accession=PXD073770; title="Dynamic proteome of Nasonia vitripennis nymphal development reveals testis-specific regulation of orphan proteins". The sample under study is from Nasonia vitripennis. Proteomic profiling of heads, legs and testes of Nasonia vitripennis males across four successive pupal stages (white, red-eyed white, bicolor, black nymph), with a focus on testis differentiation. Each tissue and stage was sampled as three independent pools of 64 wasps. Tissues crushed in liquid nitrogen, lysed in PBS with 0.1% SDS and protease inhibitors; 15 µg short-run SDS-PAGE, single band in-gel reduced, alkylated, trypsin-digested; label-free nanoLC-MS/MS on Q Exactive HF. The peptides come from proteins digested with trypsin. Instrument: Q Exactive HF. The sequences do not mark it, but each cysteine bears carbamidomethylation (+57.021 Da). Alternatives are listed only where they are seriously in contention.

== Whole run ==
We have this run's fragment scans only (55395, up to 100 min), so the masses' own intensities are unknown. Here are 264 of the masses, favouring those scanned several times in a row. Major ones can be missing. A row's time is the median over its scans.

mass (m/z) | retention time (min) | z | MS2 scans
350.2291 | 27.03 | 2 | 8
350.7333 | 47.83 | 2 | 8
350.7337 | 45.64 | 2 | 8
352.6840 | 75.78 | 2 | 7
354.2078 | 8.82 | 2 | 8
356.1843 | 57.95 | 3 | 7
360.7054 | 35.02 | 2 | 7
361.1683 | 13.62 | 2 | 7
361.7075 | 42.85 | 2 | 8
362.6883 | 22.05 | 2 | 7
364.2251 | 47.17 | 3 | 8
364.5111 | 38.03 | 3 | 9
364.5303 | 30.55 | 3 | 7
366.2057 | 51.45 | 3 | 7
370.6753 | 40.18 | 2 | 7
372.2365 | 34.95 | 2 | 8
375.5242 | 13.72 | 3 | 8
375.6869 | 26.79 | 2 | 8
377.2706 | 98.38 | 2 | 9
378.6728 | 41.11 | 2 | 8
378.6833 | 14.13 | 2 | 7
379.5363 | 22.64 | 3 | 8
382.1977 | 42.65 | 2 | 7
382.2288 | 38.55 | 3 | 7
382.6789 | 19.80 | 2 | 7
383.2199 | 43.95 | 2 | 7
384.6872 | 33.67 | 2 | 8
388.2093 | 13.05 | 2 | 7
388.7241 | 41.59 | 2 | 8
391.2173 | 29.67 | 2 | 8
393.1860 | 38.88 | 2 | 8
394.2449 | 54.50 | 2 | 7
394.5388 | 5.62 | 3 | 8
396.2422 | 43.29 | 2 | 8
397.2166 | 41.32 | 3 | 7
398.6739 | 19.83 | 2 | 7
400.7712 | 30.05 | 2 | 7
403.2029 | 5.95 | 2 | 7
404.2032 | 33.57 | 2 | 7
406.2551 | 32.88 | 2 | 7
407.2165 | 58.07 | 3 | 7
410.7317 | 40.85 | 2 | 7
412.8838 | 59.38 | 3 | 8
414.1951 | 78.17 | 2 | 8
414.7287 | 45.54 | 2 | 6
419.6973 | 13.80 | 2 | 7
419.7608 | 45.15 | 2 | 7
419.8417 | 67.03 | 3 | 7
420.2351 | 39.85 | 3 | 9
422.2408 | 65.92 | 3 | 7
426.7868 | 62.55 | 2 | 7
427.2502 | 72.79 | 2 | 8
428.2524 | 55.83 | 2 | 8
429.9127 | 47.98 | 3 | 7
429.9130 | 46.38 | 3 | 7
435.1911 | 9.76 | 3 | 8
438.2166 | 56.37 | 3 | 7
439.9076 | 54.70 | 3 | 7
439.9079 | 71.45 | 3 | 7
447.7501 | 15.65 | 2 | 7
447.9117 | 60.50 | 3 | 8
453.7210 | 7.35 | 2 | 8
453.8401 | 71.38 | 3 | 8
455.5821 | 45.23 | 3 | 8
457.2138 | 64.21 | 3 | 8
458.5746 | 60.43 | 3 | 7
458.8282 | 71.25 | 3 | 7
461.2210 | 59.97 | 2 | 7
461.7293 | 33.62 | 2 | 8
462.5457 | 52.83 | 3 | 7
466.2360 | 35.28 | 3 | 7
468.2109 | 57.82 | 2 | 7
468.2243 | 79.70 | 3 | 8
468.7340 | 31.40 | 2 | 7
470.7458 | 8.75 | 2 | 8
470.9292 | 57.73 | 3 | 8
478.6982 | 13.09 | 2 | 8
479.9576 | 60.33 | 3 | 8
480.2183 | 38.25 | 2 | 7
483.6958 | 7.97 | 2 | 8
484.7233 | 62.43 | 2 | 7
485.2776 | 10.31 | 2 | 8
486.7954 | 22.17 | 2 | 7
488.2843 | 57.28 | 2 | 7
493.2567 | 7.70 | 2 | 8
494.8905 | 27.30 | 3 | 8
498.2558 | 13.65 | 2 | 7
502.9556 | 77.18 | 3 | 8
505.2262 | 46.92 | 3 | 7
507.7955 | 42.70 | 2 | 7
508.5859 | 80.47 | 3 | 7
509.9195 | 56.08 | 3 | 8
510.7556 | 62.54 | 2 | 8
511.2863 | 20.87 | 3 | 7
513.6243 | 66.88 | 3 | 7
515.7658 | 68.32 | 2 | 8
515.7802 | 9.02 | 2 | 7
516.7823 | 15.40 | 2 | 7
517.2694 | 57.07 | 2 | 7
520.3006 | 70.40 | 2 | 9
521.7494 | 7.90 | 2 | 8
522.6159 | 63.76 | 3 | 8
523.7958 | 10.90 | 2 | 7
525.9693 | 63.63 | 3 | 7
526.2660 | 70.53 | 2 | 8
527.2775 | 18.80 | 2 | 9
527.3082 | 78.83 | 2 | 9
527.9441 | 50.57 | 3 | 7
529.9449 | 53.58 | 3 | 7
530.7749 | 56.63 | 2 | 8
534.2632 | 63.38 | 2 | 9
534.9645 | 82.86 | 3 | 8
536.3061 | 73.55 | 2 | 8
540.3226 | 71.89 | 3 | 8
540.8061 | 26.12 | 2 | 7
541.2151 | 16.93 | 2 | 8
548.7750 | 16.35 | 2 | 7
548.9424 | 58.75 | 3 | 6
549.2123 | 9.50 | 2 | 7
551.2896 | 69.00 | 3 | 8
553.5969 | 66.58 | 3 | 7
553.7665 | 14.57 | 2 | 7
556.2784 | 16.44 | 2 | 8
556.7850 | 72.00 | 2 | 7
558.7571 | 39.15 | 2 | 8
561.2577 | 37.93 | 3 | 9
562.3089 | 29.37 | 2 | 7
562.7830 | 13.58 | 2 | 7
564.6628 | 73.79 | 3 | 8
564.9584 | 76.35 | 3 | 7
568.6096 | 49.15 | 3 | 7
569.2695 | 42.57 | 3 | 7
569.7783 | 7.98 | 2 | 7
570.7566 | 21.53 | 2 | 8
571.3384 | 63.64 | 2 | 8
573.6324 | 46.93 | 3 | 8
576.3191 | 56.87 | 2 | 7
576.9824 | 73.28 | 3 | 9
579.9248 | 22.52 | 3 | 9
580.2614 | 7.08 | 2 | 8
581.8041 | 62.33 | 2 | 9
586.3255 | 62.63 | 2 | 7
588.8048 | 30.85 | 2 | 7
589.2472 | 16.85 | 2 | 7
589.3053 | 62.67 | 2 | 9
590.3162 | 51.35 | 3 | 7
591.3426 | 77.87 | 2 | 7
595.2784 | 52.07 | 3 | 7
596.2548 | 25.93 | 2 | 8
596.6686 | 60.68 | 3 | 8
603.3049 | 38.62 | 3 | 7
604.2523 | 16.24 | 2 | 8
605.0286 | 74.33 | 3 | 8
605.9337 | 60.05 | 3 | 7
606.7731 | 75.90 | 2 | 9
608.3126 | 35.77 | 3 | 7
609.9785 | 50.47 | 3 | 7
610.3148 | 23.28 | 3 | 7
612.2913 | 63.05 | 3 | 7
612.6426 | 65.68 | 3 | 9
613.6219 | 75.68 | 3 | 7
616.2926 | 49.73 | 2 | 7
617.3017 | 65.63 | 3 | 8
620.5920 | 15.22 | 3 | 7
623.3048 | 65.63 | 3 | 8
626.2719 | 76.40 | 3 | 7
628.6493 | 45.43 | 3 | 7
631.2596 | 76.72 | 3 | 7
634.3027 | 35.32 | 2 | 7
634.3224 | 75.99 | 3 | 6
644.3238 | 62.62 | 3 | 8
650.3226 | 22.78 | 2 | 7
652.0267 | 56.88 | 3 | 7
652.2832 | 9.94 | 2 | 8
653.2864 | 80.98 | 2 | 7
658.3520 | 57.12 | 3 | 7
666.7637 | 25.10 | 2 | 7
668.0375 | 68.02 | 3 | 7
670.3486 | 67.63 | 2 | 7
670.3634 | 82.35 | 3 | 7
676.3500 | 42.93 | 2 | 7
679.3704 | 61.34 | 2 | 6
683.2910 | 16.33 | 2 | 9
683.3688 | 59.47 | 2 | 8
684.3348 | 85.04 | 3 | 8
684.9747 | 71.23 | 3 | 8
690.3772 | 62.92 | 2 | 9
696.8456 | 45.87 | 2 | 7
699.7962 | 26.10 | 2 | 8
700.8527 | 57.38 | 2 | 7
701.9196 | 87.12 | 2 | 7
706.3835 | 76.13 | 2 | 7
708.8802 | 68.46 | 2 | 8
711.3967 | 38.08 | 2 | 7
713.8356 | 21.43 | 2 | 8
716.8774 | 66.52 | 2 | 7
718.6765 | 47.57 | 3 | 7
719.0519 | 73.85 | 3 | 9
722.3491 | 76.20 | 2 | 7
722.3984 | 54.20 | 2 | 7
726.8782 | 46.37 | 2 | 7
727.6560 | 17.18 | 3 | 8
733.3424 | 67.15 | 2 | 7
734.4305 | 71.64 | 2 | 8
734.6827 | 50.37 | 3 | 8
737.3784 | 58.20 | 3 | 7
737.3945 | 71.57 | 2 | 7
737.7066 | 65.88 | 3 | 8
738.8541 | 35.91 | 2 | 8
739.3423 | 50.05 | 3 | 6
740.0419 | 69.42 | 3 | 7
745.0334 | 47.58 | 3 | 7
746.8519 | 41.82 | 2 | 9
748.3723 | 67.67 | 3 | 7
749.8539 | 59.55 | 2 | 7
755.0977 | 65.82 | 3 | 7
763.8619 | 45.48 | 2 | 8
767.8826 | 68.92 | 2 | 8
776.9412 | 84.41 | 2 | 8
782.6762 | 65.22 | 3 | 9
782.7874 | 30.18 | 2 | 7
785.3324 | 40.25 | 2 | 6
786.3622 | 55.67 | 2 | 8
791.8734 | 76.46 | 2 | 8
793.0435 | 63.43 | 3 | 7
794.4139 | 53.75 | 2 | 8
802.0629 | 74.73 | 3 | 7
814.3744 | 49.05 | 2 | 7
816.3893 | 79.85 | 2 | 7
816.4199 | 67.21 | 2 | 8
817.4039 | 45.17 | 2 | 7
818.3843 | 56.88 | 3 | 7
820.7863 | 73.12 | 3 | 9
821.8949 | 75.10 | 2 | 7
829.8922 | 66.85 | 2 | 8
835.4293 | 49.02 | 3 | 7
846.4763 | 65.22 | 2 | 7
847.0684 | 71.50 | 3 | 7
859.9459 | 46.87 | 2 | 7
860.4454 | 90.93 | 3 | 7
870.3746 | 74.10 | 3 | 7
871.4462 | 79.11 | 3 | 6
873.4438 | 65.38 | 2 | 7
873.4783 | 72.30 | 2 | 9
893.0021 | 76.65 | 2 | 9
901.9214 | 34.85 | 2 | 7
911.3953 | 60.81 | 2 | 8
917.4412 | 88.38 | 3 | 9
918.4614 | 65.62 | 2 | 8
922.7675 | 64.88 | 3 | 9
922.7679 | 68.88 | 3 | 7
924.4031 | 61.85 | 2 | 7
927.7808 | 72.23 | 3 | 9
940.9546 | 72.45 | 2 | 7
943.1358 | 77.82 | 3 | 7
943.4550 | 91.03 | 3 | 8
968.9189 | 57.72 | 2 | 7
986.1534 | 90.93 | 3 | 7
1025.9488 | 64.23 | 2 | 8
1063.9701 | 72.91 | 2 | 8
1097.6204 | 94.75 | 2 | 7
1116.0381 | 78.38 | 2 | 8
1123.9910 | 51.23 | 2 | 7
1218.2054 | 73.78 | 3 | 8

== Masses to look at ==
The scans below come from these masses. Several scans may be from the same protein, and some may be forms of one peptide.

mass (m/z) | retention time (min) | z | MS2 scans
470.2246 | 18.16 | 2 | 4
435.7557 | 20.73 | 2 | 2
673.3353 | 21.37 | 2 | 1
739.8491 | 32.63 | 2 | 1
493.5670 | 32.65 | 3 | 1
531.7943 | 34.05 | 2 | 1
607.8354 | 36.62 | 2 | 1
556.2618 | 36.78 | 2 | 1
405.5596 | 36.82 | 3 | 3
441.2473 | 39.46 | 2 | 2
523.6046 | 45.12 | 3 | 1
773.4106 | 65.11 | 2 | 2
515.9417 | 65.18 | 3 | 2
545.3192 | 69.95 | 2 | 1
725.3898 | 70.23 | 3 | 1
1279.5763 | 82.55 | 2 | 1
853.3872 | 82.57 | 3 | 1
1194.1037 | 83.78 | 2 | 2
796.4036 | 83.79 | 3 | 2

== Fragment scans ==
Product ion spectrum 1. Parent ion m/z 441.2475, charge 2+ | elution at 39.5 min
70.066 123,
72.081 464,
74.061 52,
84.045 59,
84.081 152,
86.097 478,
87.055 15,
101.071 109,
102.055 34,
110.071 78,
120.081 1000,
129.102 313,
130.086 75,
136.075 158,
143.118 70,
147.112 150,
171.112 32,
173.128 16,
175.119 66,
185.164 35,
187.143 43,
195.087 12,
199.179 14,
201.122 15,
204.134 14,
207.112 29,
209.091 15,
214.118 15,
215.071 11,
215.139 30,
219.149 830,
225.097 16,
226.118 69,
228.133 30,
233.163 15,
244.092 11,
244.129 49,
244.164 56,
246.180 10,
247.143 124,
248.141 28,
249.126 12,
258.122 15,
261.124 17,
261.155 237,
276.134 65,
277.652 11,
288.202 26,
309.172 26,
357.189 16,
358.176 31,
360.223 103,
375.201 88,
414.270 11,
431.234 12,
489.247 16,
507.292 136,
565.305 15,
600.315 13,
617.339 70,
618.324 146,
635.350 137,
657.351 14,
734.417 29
Peptide: FVQFVNK
Match probability: 0.99
From: Fumarylacetoacetase-like C-terminal domain-containing protein (A0A7M7LK11)
Explained peaks: imm V at 72.081, imm Q-NH3 at 84.045, imm K-NH3 at 84.081, imm N at 87.055, imm Q at 101.071, imm F at 120.081, y1-H2O at 129.102, y1-NH3 at 130.086, y1 at 147.112, internal VN at 214.118, a2 at 219.149, internal VQ at 228.133, y2-NH3 at 244.129, b2 at 247.143, internal QF-CO at 248.141, y2 at 261.155, internal QF at 276.134, b3-H2O at 357.189, b3-NH3 at 358.176, y3 at 360.223, b3 at 375.201, internal QFVN at 489.247, y4 at 507.292, y5-NH3 at 618.324, y5 at 635.350, y6 at 734.417

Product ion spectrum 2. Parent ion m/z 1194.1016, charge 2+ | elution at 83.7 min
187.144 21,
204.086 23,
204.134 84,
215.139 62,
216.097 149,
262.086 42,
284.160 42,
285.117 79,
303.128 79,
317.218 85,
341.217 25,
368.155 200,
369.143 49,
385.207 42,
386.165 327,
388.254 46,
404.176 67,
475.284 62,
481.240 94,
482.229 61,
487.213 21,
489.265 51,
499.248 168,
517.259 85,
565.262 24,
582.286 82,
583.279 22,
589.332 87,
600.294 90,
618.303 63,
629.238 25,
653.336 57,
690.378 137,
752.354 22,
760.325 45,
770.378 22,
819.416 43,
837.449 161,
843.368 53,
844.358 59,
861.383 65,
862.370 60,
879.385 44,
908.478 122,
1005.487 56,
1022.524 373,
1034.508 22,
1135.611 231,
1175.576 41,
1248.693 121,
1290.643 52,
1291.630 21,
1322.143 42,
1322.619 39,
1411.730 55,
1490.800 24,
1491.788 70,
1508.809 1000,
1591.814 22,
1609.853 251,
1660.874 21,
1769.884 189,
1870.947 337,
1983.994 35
Peptide: TNSTITCTPYLINAFTNSALGK
Match probability: 0.99
From: Major facilitator superfamily (MFS) profile domain-containing protein (A0A7M7TCX0)
Explained peaks: internal TI-CO at 187.144, y2 at 204.134, internal TI at 215.139, b2 at 216.097, internal TC at 262.086, b3-H2O at 285.117, b3 at 303.128, y3 at 317.218, internal LIN at 341.217, b4-H2O at 386.165, y4 at 388.254, b4 at 404.176, y5 at 475.284, a5 at 489.265, b5-H2O at 499.248, b5 at 517.259, y6 at 589.332, b6-H2O at 600.294, b6 at 618.303, y7 at 690.378, b7-H2O at 760.325, y8 at 837.449, b8-H2O at 861.383, b8-NH3 at 862.370, b8 at 879.385, y9 at 908.478, y10-NH3 at 1005.487, y10 at 1022.524, y19-NH3^2 at 1034.508, y11 at 1135.611, y12 at 1248.693, y13 at 1411.730, y14-H2O at 1490.800, y14-NH3 at 1491.788, y14 at 1508.809, y15 at 1609.853, y16 at 1769.884, y17 at 1870.947, y18 at 1983.994

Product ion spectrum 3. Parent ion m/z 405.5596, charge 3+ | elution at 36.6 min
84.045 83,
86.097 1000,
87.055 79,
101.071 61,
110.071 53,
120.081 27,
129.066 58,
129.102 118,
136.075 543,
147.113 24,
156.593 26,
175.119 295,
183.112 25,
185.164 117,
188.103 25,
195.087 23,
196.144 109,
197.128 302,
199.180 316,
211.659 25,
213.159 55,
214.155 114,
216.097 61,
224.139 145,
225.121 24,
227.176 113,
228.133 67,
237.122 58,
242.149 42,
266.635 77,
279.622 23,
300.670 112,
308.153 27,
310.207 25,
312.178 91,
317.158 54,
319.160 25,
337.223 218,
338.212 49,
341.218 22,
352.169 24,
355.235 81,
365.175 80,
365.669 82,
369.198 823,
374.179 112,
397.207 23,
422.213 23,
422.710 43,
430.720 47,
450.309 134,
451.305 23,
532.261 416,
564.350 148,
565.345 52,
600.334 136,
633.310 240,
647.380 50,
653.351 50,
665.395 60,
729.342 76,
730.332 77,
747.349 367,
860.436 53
Peptide: QLLINTYGHR
Match probability: 0.99
From: Major facilitator superfamily (MFS) profile domain-containing protein (A0A7M7TCX0)
Explained peaks: imm Q-NH3 at 84.045, imm L/I at 86.097, imm N at 87.055, a1 at 101.071, imm H at 110.071, imm Y at 136.075, y2^2 at 156.593, y1 at 175.119, internal NT-CO at 188.103, internal GH at 195.087, internal LL-CO at 199.180, a2 at 214.155, internal NT at 216.097, b2-H2O at 224.139, b2-NH3 at 225.121, internal LL at 227.176, internal IN at 228.133, b2 at 242.149, y4^2 at 266.635, y5-H2O^2 at 308.153, y2 at 312.178, y5^2 at 317.158, b3-H2O at 337.223, internal LIN at 341.218, y3-NH3 at 352.169, b3 at 355.235, y6-H2O^2 at 365.175, y6-NH3^2 at 365.669, y3 at 369.198, y6^2 at 374.179, y7-NH3^2 at 422.213, y7^2 at 430.720, b4-H2O at 450.309, y4 at 532.261, b5-H2O at 564.350, y5 at 633.310, b6-H2O at 665.395, y6-H2O at 729.342, y6-NH3 at 730.332, y6 at 747.349, y7 at 860.436

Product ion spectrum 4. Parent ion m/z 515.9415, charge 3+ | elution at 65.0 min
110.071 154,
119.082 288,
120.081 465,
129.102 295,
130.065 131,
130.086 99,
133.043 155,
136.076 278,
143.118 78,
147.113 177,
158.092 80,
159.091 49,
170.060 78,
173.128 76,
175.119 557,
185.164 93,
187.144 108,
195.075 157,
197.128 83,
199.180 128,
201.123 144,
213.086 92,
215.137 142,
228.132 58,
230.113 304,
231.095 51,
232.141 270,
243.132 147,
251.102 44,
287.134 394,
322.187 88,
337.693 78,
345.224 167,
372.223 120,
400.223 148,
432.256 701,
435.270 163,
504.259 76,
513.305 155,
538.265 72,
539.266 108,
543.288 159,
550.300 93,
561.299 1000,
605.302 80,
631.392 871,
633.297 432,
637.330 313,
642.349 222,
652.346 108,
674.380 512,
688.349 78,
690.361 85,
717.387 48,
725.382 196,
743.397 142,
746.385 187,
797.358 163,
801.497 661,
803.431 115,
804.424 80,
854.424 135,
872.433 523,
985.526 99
Peptide: KGDVLETEIESLGR
Match probability: 0.99
From: Fumarylacetoacetase-like C-terminal domain-containing protein (A0A7M7LK11)
Explained peaks: y1-NH3 at 158.092, y1 at 175.119, y2 at 232.141, y6^2 at 337.693, y3 at 345.224, a4 at 372.223, b4 at 400.223, y4 at 432.256, b5 at 513.305, y5-H2O at 543.288, y5 at 561.299, b6 at 642.349, y6 at 674.380, b7-H2O at 725.382, b7 at 743.397, y7 at 803.431, b8-H2O at 854.424, b8 at 872.433, b9 at 985.526
Another precursor seems to contribute: ARFEELCSDLFR (3+), giving y2 at 322.187, y3 at 435.270, b4 at 504.259, y4 at 550.300, b5 at 633.297, y5 at 637.330, b6 at 746.385, y6 at 797.358

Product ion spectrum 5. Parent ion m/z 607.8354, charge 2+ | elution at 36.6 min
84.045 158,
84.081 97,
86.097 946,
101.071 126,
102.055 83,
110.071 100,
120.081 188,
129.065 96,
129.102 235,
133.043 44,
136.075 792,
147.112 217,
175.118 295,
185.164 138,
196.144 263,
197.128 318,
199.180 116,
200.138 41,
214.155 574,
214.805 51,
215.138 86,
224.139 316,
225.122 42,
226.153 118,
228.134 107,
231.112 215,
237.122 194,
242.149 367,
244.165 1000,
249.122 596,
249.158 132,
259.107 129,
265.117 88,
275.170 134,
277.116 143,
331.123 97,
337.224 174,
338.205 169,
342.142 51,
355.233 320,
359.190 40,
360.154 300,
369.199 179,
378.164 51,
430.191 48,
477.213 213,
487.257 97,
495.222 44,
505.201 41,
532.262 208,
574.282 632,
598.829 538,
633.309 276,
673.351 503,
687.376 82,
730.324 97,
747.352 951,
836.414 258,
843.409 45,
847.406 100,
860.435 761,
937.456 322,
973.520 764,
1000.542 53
The same neutral mass as scan 3, at another charge and at about the same time. Shared peaks include scan 3's b2, b3, y1, y3, y4, y5, y6 and y7.
Peptide: QLLINTYGHR
Match probability: 0.99
From: Major facilitator superfamily (MFS) profile domain-containing protein (A0A7M7TCX0)
Explained peaks: imm Q-NH3 at 84.045, imm L/I at 86.097, a1 at 101.071, imm H at 110.071, imm Y at 136.075, y1 at 175.118, internal IN-CO at 200.138, a2 at 214.155, b2-H2O at 224.139, b2-NH3 at 225.122, internal IN at 228.134, internal TY-CO at 237.122, b2 at 242.149, internal TY at 265.117, b3-H2O at 337.224, b3-NH3 at 338.205, b3 at 355.233, y3 at 369.199, y4 at 532.262, parent-H2O^2 at 598.829, y5 at 633.309, y6-NH3 at 730.324, y6 at 747.352, y7-NH3 at 843.409, y7 at 860.435, y8 at 973.520
Another precursor seems to contribute: EFTYVSQDPK (2+), giving y1 at 147.112, y2 at 244.165, b2 at 277.116, y3 at 359.190, b3 at 378.164, y5 at 574.282, y6 at 673.351, y7 at 836.414, y8 at 937.456

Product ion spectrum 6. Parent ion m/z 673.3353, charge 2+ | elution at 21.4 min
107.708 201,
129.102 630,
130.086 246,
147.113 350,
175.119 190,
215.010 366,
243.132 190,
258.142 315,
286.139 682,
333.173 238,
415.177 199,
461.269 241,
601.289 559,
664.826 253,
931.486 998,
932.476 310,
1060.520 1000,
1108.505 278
Peptide: DGIELQNDKGEK
Match probability: 0.90
From: Sidoreflexin (A0A7M7QWC7)
Explained peaks: y1-H2O at 129.102, y1-NH3 at 130.086, y1 at 147.113, internal IE at 243.132, a3 at 258.142, b3 at 286.139, y3 at 333.173, b4 at 415.177, y4 at 461.269, parent-NH3^2 at 664.826, y8 at 931.486, y9 at 1060.520

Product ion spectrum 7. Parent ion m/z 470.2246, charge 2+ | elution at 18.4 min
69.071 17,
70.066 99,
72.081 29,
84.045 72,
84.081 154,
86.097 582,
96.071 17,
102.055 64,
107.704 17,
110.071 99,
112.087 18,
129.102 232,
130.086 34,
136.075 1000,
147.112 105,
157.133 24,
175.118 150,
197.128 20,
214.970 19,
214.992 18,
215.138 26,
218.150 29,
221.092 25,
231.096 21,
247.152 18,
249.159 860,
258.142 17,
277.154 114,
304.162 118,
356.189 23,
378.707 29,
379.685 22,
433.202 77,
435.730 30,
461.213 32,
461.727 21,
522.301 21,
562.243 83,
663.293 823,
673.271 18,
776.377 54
Peptide: YITEEER
Match probability: 0.99
From: Major facilitator superfamily (MFS) profile domain-containing protein (A0A7M7TCX0)
Explained peaks: imm E-H2O at 84.045, imm L/I at 86.097, imm E at 102.055, imm R-NH3 at 112.087, imm Y at 136.075, y1 at 175.118, internal IT-H2O at 197.128, internal IT at 215.138, internal TE at 231.096, a2 at 249.159, b2 at 277.154, y2 at 304.162, y6-H2O^2 at 379.685, y3 at 433.202, y4 at 562.243, y5 at 663.293, y6 at 776.377

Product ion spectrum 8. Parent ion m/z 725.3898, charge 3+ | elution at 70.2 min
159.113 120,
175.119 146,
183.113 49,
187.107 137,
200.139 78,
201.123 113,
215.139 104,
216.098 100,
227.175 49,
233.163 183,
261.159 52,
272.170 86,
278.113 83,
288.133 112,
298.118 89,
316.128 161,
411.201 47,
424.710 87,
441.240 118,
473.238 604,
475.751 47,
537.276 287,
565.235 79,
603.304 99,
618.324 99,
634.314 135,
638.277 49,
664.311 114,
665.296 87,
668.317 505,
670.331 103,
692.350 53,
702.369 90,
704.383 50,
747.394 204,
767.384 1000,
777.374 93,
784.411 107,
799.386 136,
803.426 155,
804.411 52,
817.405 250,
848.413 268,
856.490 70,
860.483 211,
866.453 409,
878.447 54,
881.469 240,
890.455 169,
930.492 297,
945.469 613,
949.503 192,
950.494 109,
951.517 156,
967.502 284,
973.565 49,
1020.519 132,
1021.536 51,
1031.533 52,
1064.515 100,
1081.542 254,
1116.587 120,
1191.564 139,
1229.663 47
Peptide: SVIPEKDVTFLPPITQM(+15.99)DK
Match probability: 0.90
From: Fumarylacetoacetase-like C-terminal domain-containing protein (A0A7M7LK11)
Explained peaks: a2 at 159.113, b2 at 187.107, y7^2 at 424.710, y8-CH4SO^2 at 441.240, y8^2 at 473.238, y10^2 at 603.304, y5 at 638.277, y7-CH4SO at 784.411, y7 at 848.413, y8-CH4SO at 881.469, y8 at 945.469, b9-H2O at 951.517, b10 at 1116.587, b11 at 1229.663
Another precursor seems to contribute: EGYEIIIVDTSGR (2+), giving y1 at 175.119, y6 at 634.314, y7 at 747.394, y8 at 860.483, y9 at 973.565

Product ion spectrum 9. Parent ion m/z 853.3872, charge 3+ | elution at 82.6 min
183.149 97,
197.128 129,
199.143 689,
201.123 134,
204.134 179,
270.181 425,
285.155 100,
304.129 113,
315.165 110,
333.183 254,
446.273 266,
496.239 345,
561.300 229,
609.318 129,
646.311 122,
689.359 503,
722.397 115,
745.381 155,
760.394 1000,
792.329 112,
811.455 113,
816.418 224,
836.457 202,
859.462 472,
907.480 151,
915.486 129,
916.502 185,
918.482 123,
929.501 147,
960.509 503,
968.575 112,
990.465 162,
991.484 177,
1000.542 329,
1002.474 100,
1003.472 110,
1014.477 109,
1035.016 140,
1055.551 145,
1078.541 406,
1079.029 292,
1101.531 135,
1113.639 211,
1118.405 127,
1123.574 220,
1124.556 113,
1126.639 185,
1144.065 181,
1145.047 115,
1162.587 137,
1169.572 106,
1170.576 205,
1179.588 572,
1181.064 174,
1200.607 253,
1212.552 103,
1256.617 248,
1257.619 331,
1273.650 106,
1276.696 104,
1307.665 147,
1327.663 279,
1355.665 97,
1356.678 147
Peptide: GLNNDEAEDCIFGYTVAQDLSAR
Match probability: 0.99
From: Fumarylacetoacetase-like C-terminal domain-containing protein (A0A7M7LK11)
Explained peaks: b3 at 285.155, y4 at 446.273, y5 at 561.300, y6 at 689.359, y7 at 760.394, y8 at 859.462, y9 at 960.509, b10 at 1118.405, y10 at 1123.574, y11-H2O at 1162.587, y12 at 1327.663

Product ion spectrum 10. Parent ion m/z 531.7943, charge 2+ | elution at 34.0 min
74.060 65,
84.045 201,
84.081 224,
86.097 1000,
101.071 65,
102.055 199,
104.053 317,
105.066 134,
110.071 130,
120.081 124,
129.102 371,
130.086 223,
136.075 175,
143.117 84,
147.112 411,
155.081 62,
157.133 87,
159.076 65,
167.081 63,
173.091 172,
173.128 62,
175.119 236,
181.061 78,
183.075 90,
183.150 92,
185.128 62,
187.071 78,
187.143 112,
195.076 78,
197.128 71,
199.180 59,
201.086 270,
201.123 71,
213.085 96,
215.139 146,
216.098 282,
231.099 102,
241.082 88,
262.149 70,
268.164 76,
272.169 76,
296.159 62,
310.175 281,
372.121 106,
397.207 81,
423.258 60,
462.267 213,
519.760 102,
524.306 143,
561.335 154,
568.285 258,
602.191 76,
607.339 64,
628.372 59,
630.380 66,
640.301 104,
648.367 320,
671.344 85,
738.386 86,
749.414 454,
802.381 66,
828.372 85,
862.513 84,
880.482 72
Peptide: EAITSVTVSR
Match probability: 0.99
From: Sidoreflexin (A0A7M7QWC7)
Explained peaks: imm T at 74.060, imm E-H2O at 84.045, imm L/I at 86.097, a1 at 102.055, a2 at 173.091, y1 at 175.119, b2-H2O at 183.075, b2 at 201.086, y2 at 262.149, y5-H2O^2 at 272.169, b3-H2O at 296.159, b4-H2O at 397.207, y4 at 462.267, y5 at 561.335, y6 at 648.367, y7 at 749.414
Another precursor seems to contribute: EEMM(+15.99)TLYK (2+), giving y1 at 147.112, y2 at 310.175, y3 at 423.258, y4 at 524.306, y5 at 671.344, y6 at 802.381

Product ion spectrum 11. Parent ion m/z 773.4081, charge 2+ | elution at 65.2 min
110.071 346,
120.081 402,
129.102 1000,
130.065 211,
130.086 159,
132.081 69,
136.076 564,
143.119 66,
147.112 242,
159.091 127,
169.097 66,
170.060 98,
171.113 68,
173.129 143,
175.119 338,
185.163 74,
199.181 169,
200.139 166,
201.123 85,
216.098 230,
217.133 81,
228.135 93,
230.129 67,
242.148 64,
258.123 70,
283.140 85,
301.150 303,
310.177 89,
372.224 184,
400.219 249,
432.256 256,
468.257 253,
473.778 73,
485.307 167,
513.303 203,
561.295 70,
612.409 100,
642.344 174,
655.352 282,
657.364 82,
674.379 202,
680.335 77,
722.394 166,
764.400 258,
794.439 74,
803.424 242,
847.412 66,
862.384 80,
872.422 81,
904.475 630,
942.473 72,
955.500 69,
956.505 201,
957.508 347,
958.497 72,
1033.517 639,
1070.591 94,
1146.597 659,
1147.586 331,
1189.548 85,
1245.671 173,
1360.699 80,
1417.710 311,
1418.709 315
The same neutral mass as scan 4, in a different charge state and at about the same time. The peaks in common include that scan's b5, b6, b8, y1, y4, y5, y6 and y7.
Peptide: KGDVLETEIESLGR
Match probability: 0.99
From: Fumarylacetoacetase-like C-terminal domain-containing protein (A0A7M7LK11)
Explained peaks: b2-NH3 at 169.097, y1 at 175.119, b3-H2O at 283.140, b3 at 301.150, a4 at 372.224, b4 at 400.219, y4 at 432.256, a5 at 485.307, b5 at 513.303, y5 at 561.295, b6 at 642.344, y6-NH3 at 657.364, y6 at 674.379, parent-H2O^2 at 764.400, y7 at 803.424, b8 at 872.422, y8 at 904.475, y9 at 1033.517, y10 at 1146.597, y11 at 1245.671, y12 at 1360.699, y13 at 1417.710, y13+i at 1418.709

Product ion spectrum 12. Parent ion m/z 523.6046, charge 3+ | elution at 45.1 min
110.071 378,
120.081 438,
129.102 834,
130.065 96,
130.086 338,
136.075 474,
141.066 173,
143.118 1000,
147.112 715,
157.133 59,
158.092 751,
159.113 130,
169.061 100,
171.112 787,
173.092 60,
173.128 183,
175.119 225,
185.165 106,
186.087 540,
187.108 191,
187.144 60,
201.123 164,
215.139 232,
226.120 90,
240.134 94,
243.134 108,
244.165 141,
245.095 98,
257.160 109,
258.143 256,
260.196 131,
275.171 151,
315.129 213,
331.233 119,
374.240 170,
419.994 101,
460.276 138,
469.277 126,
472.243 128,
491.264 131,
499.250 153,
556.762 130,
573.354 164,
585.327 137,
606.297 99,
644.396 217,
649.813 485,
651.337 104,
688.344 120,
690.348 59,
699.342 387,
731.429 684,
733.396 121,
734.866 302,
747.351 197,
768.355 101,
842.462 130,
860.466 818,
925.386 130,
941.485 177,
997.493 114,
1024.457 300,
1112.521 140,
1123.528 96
Peptide: VAVSVDHLEEDVQK as its M+1 isotope
Match probability: 0.99
From: Sidoreflexin (A0A7M7QWC7)
Explained peaks: imm H at 110.071, y1-H2O at 129.102, y1-NH3 at 130.086, a2 at 143.118, y1 at 147.112, b2 at 171.112, y2-H2O at 257.160, y2-NH3 at 258.143, y2 at 275.171, y3 at 374.240, y4-NH3 at 472.243, y8^2 at 499.250, y9^2 at 556.762, y10^2 at 606.297, y11^2 at 649.813, y12^2 at 699.342, y13^2 at 734.866, y6 at 747.351, y8 at 997.493, y9 at 1112.521

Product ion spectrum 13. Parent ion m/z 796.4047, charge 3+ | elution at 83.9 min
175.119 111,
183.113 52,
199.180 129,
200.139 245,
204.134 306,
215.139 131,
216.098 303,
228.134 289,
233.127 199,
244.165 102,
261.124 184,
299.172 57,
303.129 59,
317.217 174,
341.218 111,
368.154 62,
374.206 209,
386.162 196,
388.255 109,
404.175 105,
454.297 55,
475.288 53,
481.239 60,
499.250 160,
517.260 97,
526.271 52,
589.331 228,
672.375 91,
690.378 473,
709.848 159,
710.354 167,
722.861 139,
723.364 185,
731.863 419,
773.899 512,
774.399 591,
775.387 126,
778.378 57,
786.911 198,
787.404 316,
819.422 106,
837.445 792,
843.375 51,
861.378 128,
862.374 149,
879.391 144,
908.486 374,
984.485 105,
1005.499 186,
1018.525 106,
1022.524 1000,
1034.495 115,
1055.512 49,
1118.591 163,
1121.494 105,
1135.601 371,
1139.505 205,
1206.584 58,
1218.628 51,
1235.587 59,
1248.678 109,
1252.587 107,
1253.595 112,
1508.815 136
Same neutral mass as scan 2, in a different charge state and at about the same time. Shared peaks include scan 2's y6, y7, y8, y9, y10, y11, y12 and y14.
Peptide: TNSTITCTPYLINAFTNSALGK
Match probability: 0.99
From: Major facilitator superfamily (MFS) profile domain-containing protein (A0A7M7TCX0)
Explained peaks: internal IN-CO at 200.139, y2 at 204.134, internal TI at 215.139, b2 at 216.098, internal IN at 228.134, internal PY-CO at 233.127, internal PY at 261.124, internal INA at 299.172, b3 at 303.129, y3 at 317.217, internal LIN at 341.218, internal PYL at 374.206, b4-H2O at 386.162, y4 at 388.255, b4 at 404.175, y5 at 475.288, b5-H2O at 499.250, b5 at 517.260, y6 at 589.331, y7-H2O at 672.375, y7 at 690.378, y8 at 837.445, b8-H2O at 861.378, b8 at 879.391, y9 at 908.486, y10-NH3 at 1005.499, y10 at 1022.524, y11-NH3 at 1118.591, b10-H2O at 1121.494, y11 at 1135.601, b10 at 1139.505, y12 at 1248.678, b11 at 1252.587, b11+i at 1253.595, y14 at 1508.815

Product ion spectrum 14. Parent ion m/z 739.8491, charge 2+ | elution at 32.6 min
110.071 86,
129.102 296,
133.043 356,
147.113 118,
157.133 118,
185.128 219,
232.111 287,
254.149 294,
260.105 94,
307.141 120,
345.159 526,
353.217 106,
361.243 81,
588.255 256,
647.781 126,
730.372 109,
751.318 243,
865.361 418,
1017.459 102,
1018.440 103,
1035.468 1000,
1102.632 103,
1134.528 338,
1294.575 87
Peptide: LACVGLNYSGHCK
Match probability: 0.99
From: Fumarylacetoacetase-like C-terminal domain-containing protein (A0A7M7LK11)
Explained peaks: imm H at 110.071, y1-H2O at 129.102, imm C(cam) at 133.043, y1 at 147.113, a2 at 157.133, b2 at 185.128, internal CV-CO at 232.111, internal CV at 260.105, y2 at 307.141, b3 at 345.159, y5 at 588.255, y11^2 at 647.781, y6 at 751.318, y7 at 865.361, y9-H2O at 1017.459, y9-NH3 at 1018.440, y9 at 1035.468, y10 at 1134.528, y11 at 1294.575

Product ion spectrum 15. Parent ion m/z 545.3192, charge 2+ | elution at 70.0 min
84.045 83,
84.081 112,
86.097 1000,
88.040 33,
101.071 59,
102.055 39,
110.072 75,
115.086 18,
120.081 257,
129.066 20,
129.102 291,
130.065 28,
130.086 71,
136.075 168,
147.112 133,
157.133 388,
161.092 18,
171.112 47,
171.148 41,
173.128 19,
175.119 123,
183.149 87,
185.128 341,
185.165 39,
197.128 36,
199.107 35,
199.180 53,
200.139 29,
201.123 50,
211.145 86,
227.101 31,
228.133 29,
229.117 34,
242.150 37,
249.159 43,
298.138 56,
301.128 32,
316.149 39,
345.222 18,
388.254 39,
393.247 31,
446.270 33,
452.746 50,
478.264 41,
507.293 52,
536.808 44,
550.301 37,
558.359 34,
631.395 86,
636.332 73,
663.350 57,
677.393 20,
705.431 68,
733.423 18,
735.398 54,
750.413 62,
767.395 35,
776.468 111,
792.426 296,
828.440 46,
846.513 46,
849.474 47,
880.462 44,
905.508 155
Peptide: ALLGVENFVK
Match probability: 0.99
From: Peptidase C45 hydrolase domain-containing protein (100114612, A0A7M7G1W9)
Explained peaks: imm E-H2O at 84.045, imm K-NH3 at 84.081, imm L/I at 86.097, imm E at 102.055, imm F at 120.081, y1-H2O at 129.102, y1-NH3 at 130.086, y1 at 147.112, a2 at 157.133, internal LG at 171.112, b2 at 185.128, internal VE-CO at 201.123, internal VE at 229.117, y3 at 393.247, y4 at 507.293, parent-NH3^2 at 536.808, y5 at 636.332, y6 at 735.398, y7 at 792.426, y8 at 905.508
Another precursor seems to contribute: DSIAFAVLQK (2+), giving b3 at 316.149, y3 at 388.254, y5 at 558.359, y6 at 705.431, y7 at 776.468

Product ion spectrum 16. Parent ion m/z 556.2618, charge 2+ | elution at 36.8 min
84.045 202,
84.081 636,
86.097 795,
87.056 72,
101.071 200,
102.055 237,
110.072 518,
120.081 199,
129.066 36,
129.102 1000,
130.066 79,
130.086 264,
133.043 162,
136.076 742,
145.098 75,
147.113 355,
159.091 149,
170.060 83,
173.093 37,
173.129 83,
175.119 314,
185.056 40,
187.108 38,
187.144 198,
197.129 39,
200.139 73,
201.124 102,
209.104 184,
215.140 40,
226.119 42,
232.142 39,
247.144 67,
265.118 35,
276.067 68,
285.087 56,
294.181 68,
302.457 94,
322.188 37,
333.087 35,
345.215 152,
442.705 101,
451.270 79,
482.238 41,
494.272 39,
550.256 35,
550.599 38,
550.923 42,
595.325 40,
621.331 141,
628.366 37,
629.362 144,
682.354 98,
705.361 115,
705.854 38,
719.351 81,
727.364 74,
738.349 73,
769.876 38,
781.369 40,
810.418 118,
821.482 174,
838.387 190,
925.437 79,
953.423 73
Peptide: WDQSTYVGR
Match probability: 0.99
From: Sidoreflexin (A0A7M7QWC7)
Explained peaks: imm Q-NH3 at 84.045, imm Q at 101.071, imm Y at 136.076, imm W at 159.091, y1 at 175.119, y2 at 232.142, y4 at 494.272, y5 at 595.325, y6 at 682.354, y7 at 810.418, y8 at 925.437

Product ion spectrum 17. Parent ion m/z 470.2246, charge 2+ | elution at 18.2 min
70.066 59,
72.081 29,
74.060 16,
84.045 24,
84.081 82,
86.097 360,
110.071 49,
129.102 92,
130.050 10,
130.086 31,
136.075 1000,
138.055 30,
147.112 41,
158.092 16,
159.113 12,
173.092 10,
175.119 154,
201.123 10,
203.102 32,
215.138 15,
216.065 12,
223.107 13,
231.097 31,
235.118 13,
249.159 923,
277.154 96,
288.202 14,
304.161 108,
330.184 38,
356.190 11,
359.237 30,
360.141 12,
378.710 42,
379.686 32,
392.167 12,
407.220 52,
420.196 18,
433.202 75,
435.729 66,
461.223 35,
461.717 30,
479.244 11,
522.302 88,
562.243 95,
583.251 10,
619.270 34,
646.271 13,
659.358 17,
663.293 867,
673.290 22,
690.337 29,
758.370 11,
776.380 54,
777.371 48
The same precursor as scan 7 and at about the same time. Recurring here: that scan's b2, y1, y2, y3, y4, y5 and y6.
Peptide: YITEEER
Match probability: 0.99
From: Major facilitator superfamily (MFS) profile domain-containing protein (A0A7M7TCX0)
Explained peaks: imm T at 74.060, imm E-H2O at 84.045, imm L/I at 86.097, imm Y at 136.075, y1-NH3 at 158.092, y1 at 175.119, internal TE-CO at 203.102, internal IT at 215.138, internal TE at 231.097, a2 at 249.159, b2 at 277.154, y2 at 304.161, internal TEE at 360.141, y6-H2O^2 at 379.686, y3 at 433.202, parent-H2O^2 at 461.223, y4 at 562.243, y5-NH3 at 646.271, y5 at 663.293, y6-H2O at 758.370, y6 at 776.380

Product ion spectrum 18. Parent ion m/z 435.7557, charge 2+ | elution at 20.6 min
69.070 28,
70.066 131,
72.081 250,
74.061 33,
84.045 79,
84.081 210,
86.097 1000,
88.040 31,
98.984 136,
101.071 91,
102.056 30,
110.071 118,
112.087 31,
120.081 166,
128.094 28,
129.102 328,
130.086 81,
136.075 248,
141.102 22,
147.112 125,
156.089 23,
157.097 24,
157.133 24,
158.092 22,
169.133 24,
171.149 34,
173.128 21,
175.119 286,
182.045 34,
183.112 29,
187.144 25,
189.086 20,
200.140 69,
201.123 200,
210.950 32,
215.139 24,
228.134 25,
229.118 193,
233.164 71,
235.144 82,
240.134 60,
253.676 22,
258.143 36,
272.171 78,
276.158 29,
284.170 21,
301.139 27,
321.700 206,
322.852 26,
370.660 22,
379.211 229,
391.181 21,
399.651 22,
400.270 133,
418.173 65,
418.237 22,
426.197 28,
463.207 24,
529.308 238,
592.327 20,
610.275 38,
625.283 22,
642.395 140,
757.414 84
Peptide: IDIEKPR
Match probability: 0.99
From: Sidoreflexin (A0A7M7QWC7)
Explained peaks: imm P at 70.066, imm E-H2O at 84.045, imm K-NH3 at 84.081, imm L/I at 86.097, imm D at 88.040, imm E at 102.056, imm R-NH3 at 112.087, y1-NH3 at 158.092, y1 at 175.119, a2 at 201.123, b2 at 229.118, internal EK-H2O at 240.134, internal EK at 258.143, y2 at 272.171, y5^2 at 321.700, y6^2 at 379.211, y3 at 400.270, y4 at 529.308, y5 at 642.395, y6 at 757.414

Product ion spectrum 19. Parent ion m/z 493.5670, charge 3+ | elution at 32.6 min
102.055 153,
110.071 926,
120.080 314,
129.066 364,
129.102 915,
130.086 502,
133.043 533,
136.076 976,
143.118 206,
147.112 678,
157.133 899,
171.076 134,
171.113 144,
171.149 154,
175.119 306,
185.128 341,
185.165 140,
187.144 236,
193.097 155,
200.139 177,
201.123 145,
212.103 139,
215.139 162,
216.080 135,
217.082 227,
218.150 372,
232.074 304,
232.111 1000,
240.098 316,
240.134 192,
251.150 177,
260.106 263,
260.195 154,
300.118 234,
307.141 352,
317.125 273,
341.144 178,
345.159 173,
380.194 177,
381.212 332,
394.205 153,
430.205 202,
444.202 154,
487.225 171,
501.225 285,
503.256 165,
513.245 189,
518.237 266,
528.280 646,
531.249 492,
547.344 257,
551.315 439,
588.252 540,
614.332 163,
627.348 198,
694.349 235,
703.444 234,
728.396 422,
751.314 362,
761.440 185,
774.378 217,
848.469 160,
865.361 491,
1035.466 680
The same neutral mass as scan 14, in a different charge state and at about the same time. Shared peaks include that scan's b2, b3, y1, y2, y5, y6, y7 and y9.
Peptide: LACVGLNYSGHCK
Match probability: 0.99
From: Fumarylacetoacetase-like C-terminal domain-containing protein (A0A7M7LK11)
Explained peaks: imm H at 110.071, y1-H2O at 129.102, y1-NH3 at 130.086, imm C(cam) at 133.043, imm Y at 136.076, y1 at 147.112, a2 at 157.133, b2 at 185.128, y2 at 307.141, internal CVG at 317.125, b3 at 345.159, y3 at 444.202, y4 at 501.225, y9^2 at 518.237, y5 at 588.252, b6 at 614.332, y6 at 751.314, y7 at 865.361, y9 at 1035.466
Another precursor seems to contribute: RTDGTPSDVSVTLK (3+), giving y2 at 260.195, b4 at 430.205, b5 at 531.249, y5 at 547.344, y7 at 761.440, y8 at 848.469

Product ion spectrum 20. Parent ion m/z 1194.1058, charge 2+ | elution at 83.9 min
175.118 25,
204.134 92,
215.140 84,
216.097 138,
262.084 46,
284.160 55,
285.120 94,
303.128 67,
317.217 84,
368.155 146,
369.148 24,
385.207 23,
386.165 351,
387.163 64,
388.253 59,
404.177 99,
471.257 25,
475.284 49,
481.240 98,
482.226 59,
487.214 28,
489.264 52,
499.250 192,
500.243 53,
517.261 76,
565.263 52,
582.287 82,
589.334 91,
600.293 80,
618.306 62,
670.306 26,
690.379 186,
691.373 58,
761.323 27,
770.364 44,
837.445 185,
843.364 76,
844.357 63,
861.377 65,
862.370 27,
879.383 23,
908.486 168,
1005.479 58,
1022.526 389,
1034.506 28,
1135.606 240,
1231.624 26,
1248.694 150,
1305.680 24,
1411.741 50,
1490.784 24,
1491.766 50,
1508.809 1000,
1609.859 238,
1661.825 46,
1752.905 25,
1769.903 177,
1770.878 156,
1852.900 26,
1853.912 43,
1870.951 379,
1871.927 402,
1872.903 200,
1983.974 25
Same neutral mass as scan 13, in a different charge state and at about the same time. The peaks in common include scan 13's y6, y7, y8, y9, y10, y11, y12 and y14.
Peptide: TNSTITCTPYLINAFTNSALGK
Match probability: 0.90
From: Major facilitator superfamily (MFS) profile domain-containing protein (A0A7M7TCX0)
Explained peaks: y2 at 204.134, internal TI at 215.140, b2 at 216.097, internal TC at 262.084, b3-H2O at 285.120, b3 at 303.128, y3 at 317.217, b4-H2O at 386.165, y4 at 388.253, b4 at 404.177, y5 at 475.284, a5 at 489.264, b5-H2O at 499.250, b5-NH3 at 500.243, b5 at 517.261, y6 at 589.334, b6-H2O at 600.293, b6 at 618.306, y7 at 690.379, b7-NH3 at 761.323, y8 at 837.445, b8-H2O at 861.377, b8-NH3 at 862.370, b8 at 879.383, y9 at 908.486, y10 at 1022.526, y19-NH3^2 at 1034.506, y11 at 1135.606, y12 at 1248.694, y13 at 1411.741, y14-H2O at 1490.784, y14-NH3 at 1491.766, y14 at 1508.809, y15 at 1609.859, y16 at 1769.903, y17-H2O at 1852.900, y17-NH3 at 1853.912, y17 at 1870.951

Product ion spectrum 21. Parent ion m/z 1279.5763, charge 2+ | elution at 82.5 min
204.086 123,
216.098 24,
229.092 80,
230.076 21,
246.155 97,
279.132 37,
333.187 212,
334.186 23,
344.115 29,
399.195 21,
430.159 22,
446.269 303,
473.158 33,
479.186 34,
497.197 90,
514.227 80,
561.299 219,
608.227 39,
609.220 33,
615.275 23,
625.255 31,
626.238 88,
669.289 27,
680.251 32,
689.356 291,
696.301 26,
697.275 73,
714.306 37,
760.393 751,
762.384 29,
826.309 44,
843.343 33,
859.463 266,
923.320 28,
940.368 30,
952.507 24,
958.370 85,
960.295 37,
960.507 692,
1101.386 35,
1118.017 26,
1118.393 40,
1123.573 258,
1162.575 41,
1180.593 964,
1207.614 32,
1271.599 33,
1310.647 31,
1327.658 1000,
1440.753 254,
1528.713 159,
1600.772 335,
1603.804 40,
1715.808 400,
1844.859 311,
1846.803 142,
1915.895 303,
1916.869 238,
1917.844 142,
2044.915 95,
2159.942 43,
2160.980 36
Same neutral mass as scan 9, in a different charge state and at about the same time. Shared peaks include that scan's y4, y5, y6, y7, y8, y9, y10 and y12.
Peptide: GLNNDEAEDCIFGYTVAQDLSAR
Match probability: 0.99
From: Fumarylacetoacetase-like C-terminal domain-containing protein (A0A7M7LK11)
Explained peaks: internal NN at 229.092, internal ND at 230.076, y2 at 246.155, y3 at 333.187, b4 at 399.195, internal NDEA at 430.159, y4 at 446.269, internal NNDE at 473.158, b5-NH3 at 497.197, b5 at 514.227, y5 at 561.299, b6-H2O at 625.255, b6-NH3 at 626.238, y6 at 689.356, b7-H2O at 696.301, b7-NH3 at 697.275, b7 at 714.306, y7 at 760.393, b8-NH3 at 826.309, b8 at 843.343, y8 at 859.463, b9-H2O at 940.368, b9 at 958.370, y9 at 960.507, b10-NH3 at 1101.386, b10 at 1118.393, y10 at 1123.573, y11-H2O at 1162.575, y11 at 1180.593, y12-NH3 at 1310.647, y12 at 1327.658, y13 at 1440.753, y14 at 1600.772, y15 at 1715.808, y16 at 1844.859, y17 at 1915.895, y18 at 2044.915, y19 at 2159.942

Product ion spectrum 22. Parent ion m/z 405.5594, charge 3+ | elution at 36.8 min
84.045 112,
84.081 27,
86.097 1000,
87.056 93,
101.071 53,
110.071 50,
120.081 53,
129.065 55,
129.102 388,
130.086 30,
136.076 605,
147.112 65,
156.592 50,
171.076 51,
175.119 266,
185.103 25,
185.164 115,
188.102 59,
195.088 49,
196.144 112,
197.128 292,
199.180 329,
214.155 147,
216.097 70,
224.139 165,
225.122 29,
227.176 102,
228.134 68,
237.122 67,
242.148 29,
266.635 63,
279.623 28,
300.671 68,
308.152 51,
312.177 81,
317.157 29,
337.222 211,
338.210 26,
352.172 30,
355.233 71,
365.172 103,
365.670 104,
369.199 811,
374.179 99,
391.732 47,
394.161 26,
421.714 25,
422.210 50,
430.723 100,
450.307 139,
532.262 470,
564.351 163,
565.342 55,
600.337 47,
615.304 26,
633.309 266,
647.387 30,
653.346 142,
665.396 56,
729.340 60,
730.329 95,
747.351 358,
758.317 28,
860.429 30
Same neutral mass as scan 5, at another charge and at about the same time. Shared peaks include that scan's b2, b3, y1, y3, y4, y5, y6 and y7.
Peptide: QLLINTYGHR
Match probability: 0.99
From: Major facilitator superfamily (MFS) profile domain-containing protein (A0A7M7TCX0)
Explained peaks: imm Q-NH3 at 84.045, imm L/I at 86.097, imm N at 87.056, a1 at 101.071, imm H at 110.071, imm Y at 136.076, y2^2 at 156.592, y1 at 175.119, y3^2 at 185.103, internal NT-CO at 188.102, internal GH at 195.088, internal LL-CO at 199.180, a2 at 214.155, internal NT at 216.097, b2-H2O at 224.139, b2-NH3 at 225.122, internal LL at 227.176, internal IN at 228.134, b2 at 242.148, y4^2 at 266.635, y5-H2O^2 at 308.152, y2 at 312.177, y5^2 at 317.157, b3-H2O at 337.222, b3-NH3 at 338.210, y3-NH3 at 352.172, b3 at 355.233, y6-H2O^2 at 365.172, y6-NH3^2 at 365.670, y3 at 369.199, y6^2 at 374.179, y7-H2O^2 at 421.714, y7-NH3^2 at 422.210, y7^2 at 430.723, b4-H2O at 450.307, y4 at 532.262, b5-H2O at 564.351, y5-H2O at 615.304, y5 at 633.309, b6-H2O at 665.396, y6-H2O at 729.340, y6-NH3 at 730.329, y6 at 747.351, y7 at 860.429

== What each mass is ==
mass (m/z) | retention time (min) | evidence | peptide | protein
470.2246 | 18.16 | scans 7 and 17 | YITEEER | Major facilitator superfamily (MFS) profile domain-containing protein (A0A7M7TCX0)
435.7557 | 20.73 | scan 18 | IDIEKPR | Sidoreflexin (A0A7M7QWC7)
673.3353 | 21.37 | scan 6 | DGIELQNDKGEK | Sidoreflexin (A0A7M7QWC7)
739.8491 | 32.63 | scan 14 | LACVGLNYSGHCK | Fumarylacetoacetase-like C-terminal domain-containing protein (A0A7M7LK11)
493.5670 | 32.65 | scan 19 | LACVGLNYSGHCK | Fumarylacetoacetase-like C-terminal domain-containing protein (A0A7M7LK11)
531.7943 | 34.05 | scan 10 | EAITSVTVSR | Sidoreflexin (A0A7M7QWC7)
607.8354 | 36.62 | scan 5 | QLLINTYGHR | Major facilitator superfamily (MFS) profile domain-containing protein (A0A7M7TCX0)
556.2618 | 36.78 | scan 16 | WDQSTYVGR | Sidoreflexin (A0A7M7QWC7)
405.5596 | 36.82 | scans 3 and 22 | QLLINTYGHR | Major facilitator superfamily (MFS) profile domain-containing protein (A0A7M7TCX0)
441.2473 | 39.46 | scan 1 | FVQFVNK | Fumarylacetoacetase-like C-terminal domain-containing protein (A0A7M7LK11)
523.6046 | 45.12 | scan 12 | VAVSVDHLEEDVQK as its M+1 isotope | Sidoreflexin (A0A7M7QWC7)
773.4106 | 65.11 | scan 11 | KGDVLETEIESLGR | Fumarylacetoacetase-like C-terminal domain-containing protein (A0A7M7LK11)
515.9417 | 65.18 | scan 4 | KGDVLETEIESLGR | Fumarylacetoacetase-like C-terminal domain-containing protein (A0A7M7LK11)
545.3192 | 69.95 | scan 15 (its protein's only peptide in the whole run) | ALLGVENFVK | Peptidase C45 hydrolase domain-containing protein (A0A7M7G1W9) (rests on one peptide)
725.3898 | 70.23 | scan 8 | SVIPEKDVTFLPPITQM(+15.99)DK | Fumarylacetoacetase-like C-terminal domain-containing protein (A0A7M7LK11)
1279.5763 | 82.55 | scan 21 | GLNNDEAEDCIFGYTVAQDLSAR | Fumarylacetoacetase-like C-terminal domain-containing protein (A0A7M7LK11)
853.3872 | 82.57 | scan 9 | GLNNDEAEDCIFGYTVAQDLSAR | Fumarylacetoacetase-like C-terminal domain-containing protein (A0A7M7LK11)
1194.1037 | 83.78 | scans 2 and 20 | TNSTITCTPYLINAFTNSALGK | Major facilitator superfamily (MFS) profile domain-containing protein (A0A7M7TCX0)
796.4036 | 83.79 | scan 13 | TNSTITCTPYLINAFTNSALGK | Major facilitator superfamily (MFS) profile domain-containing protein (A0A7M7TCX0)

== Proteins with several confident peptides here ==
- Scans 1, 4, 8, 9, 11, 14, 19 and 21: 5 peptides of Fumarylacetoacetase-like C-terminal domain-containing protein (A0A7M7LK11). These scans cover residues 41-47, 101-132, 184-206 and 308-321 of its 327 residues.
- Scans 2, 3, 5, 7, 13, 17, 20 and 22: 3 peptides of Major facilitator superfamily (MFS) profile domain-containing protein (A0A7M7TCX0). These scans cover residues 221-237 and 292-313 of its 468 residues.
- Scans 6, 10, 12, 16 and 18: 5 peptides of Sidoreflexin (A0A7M7QWC7). These scans cover residues 8-23, 204-215, 225-234 and 292-305 of its 323 residues.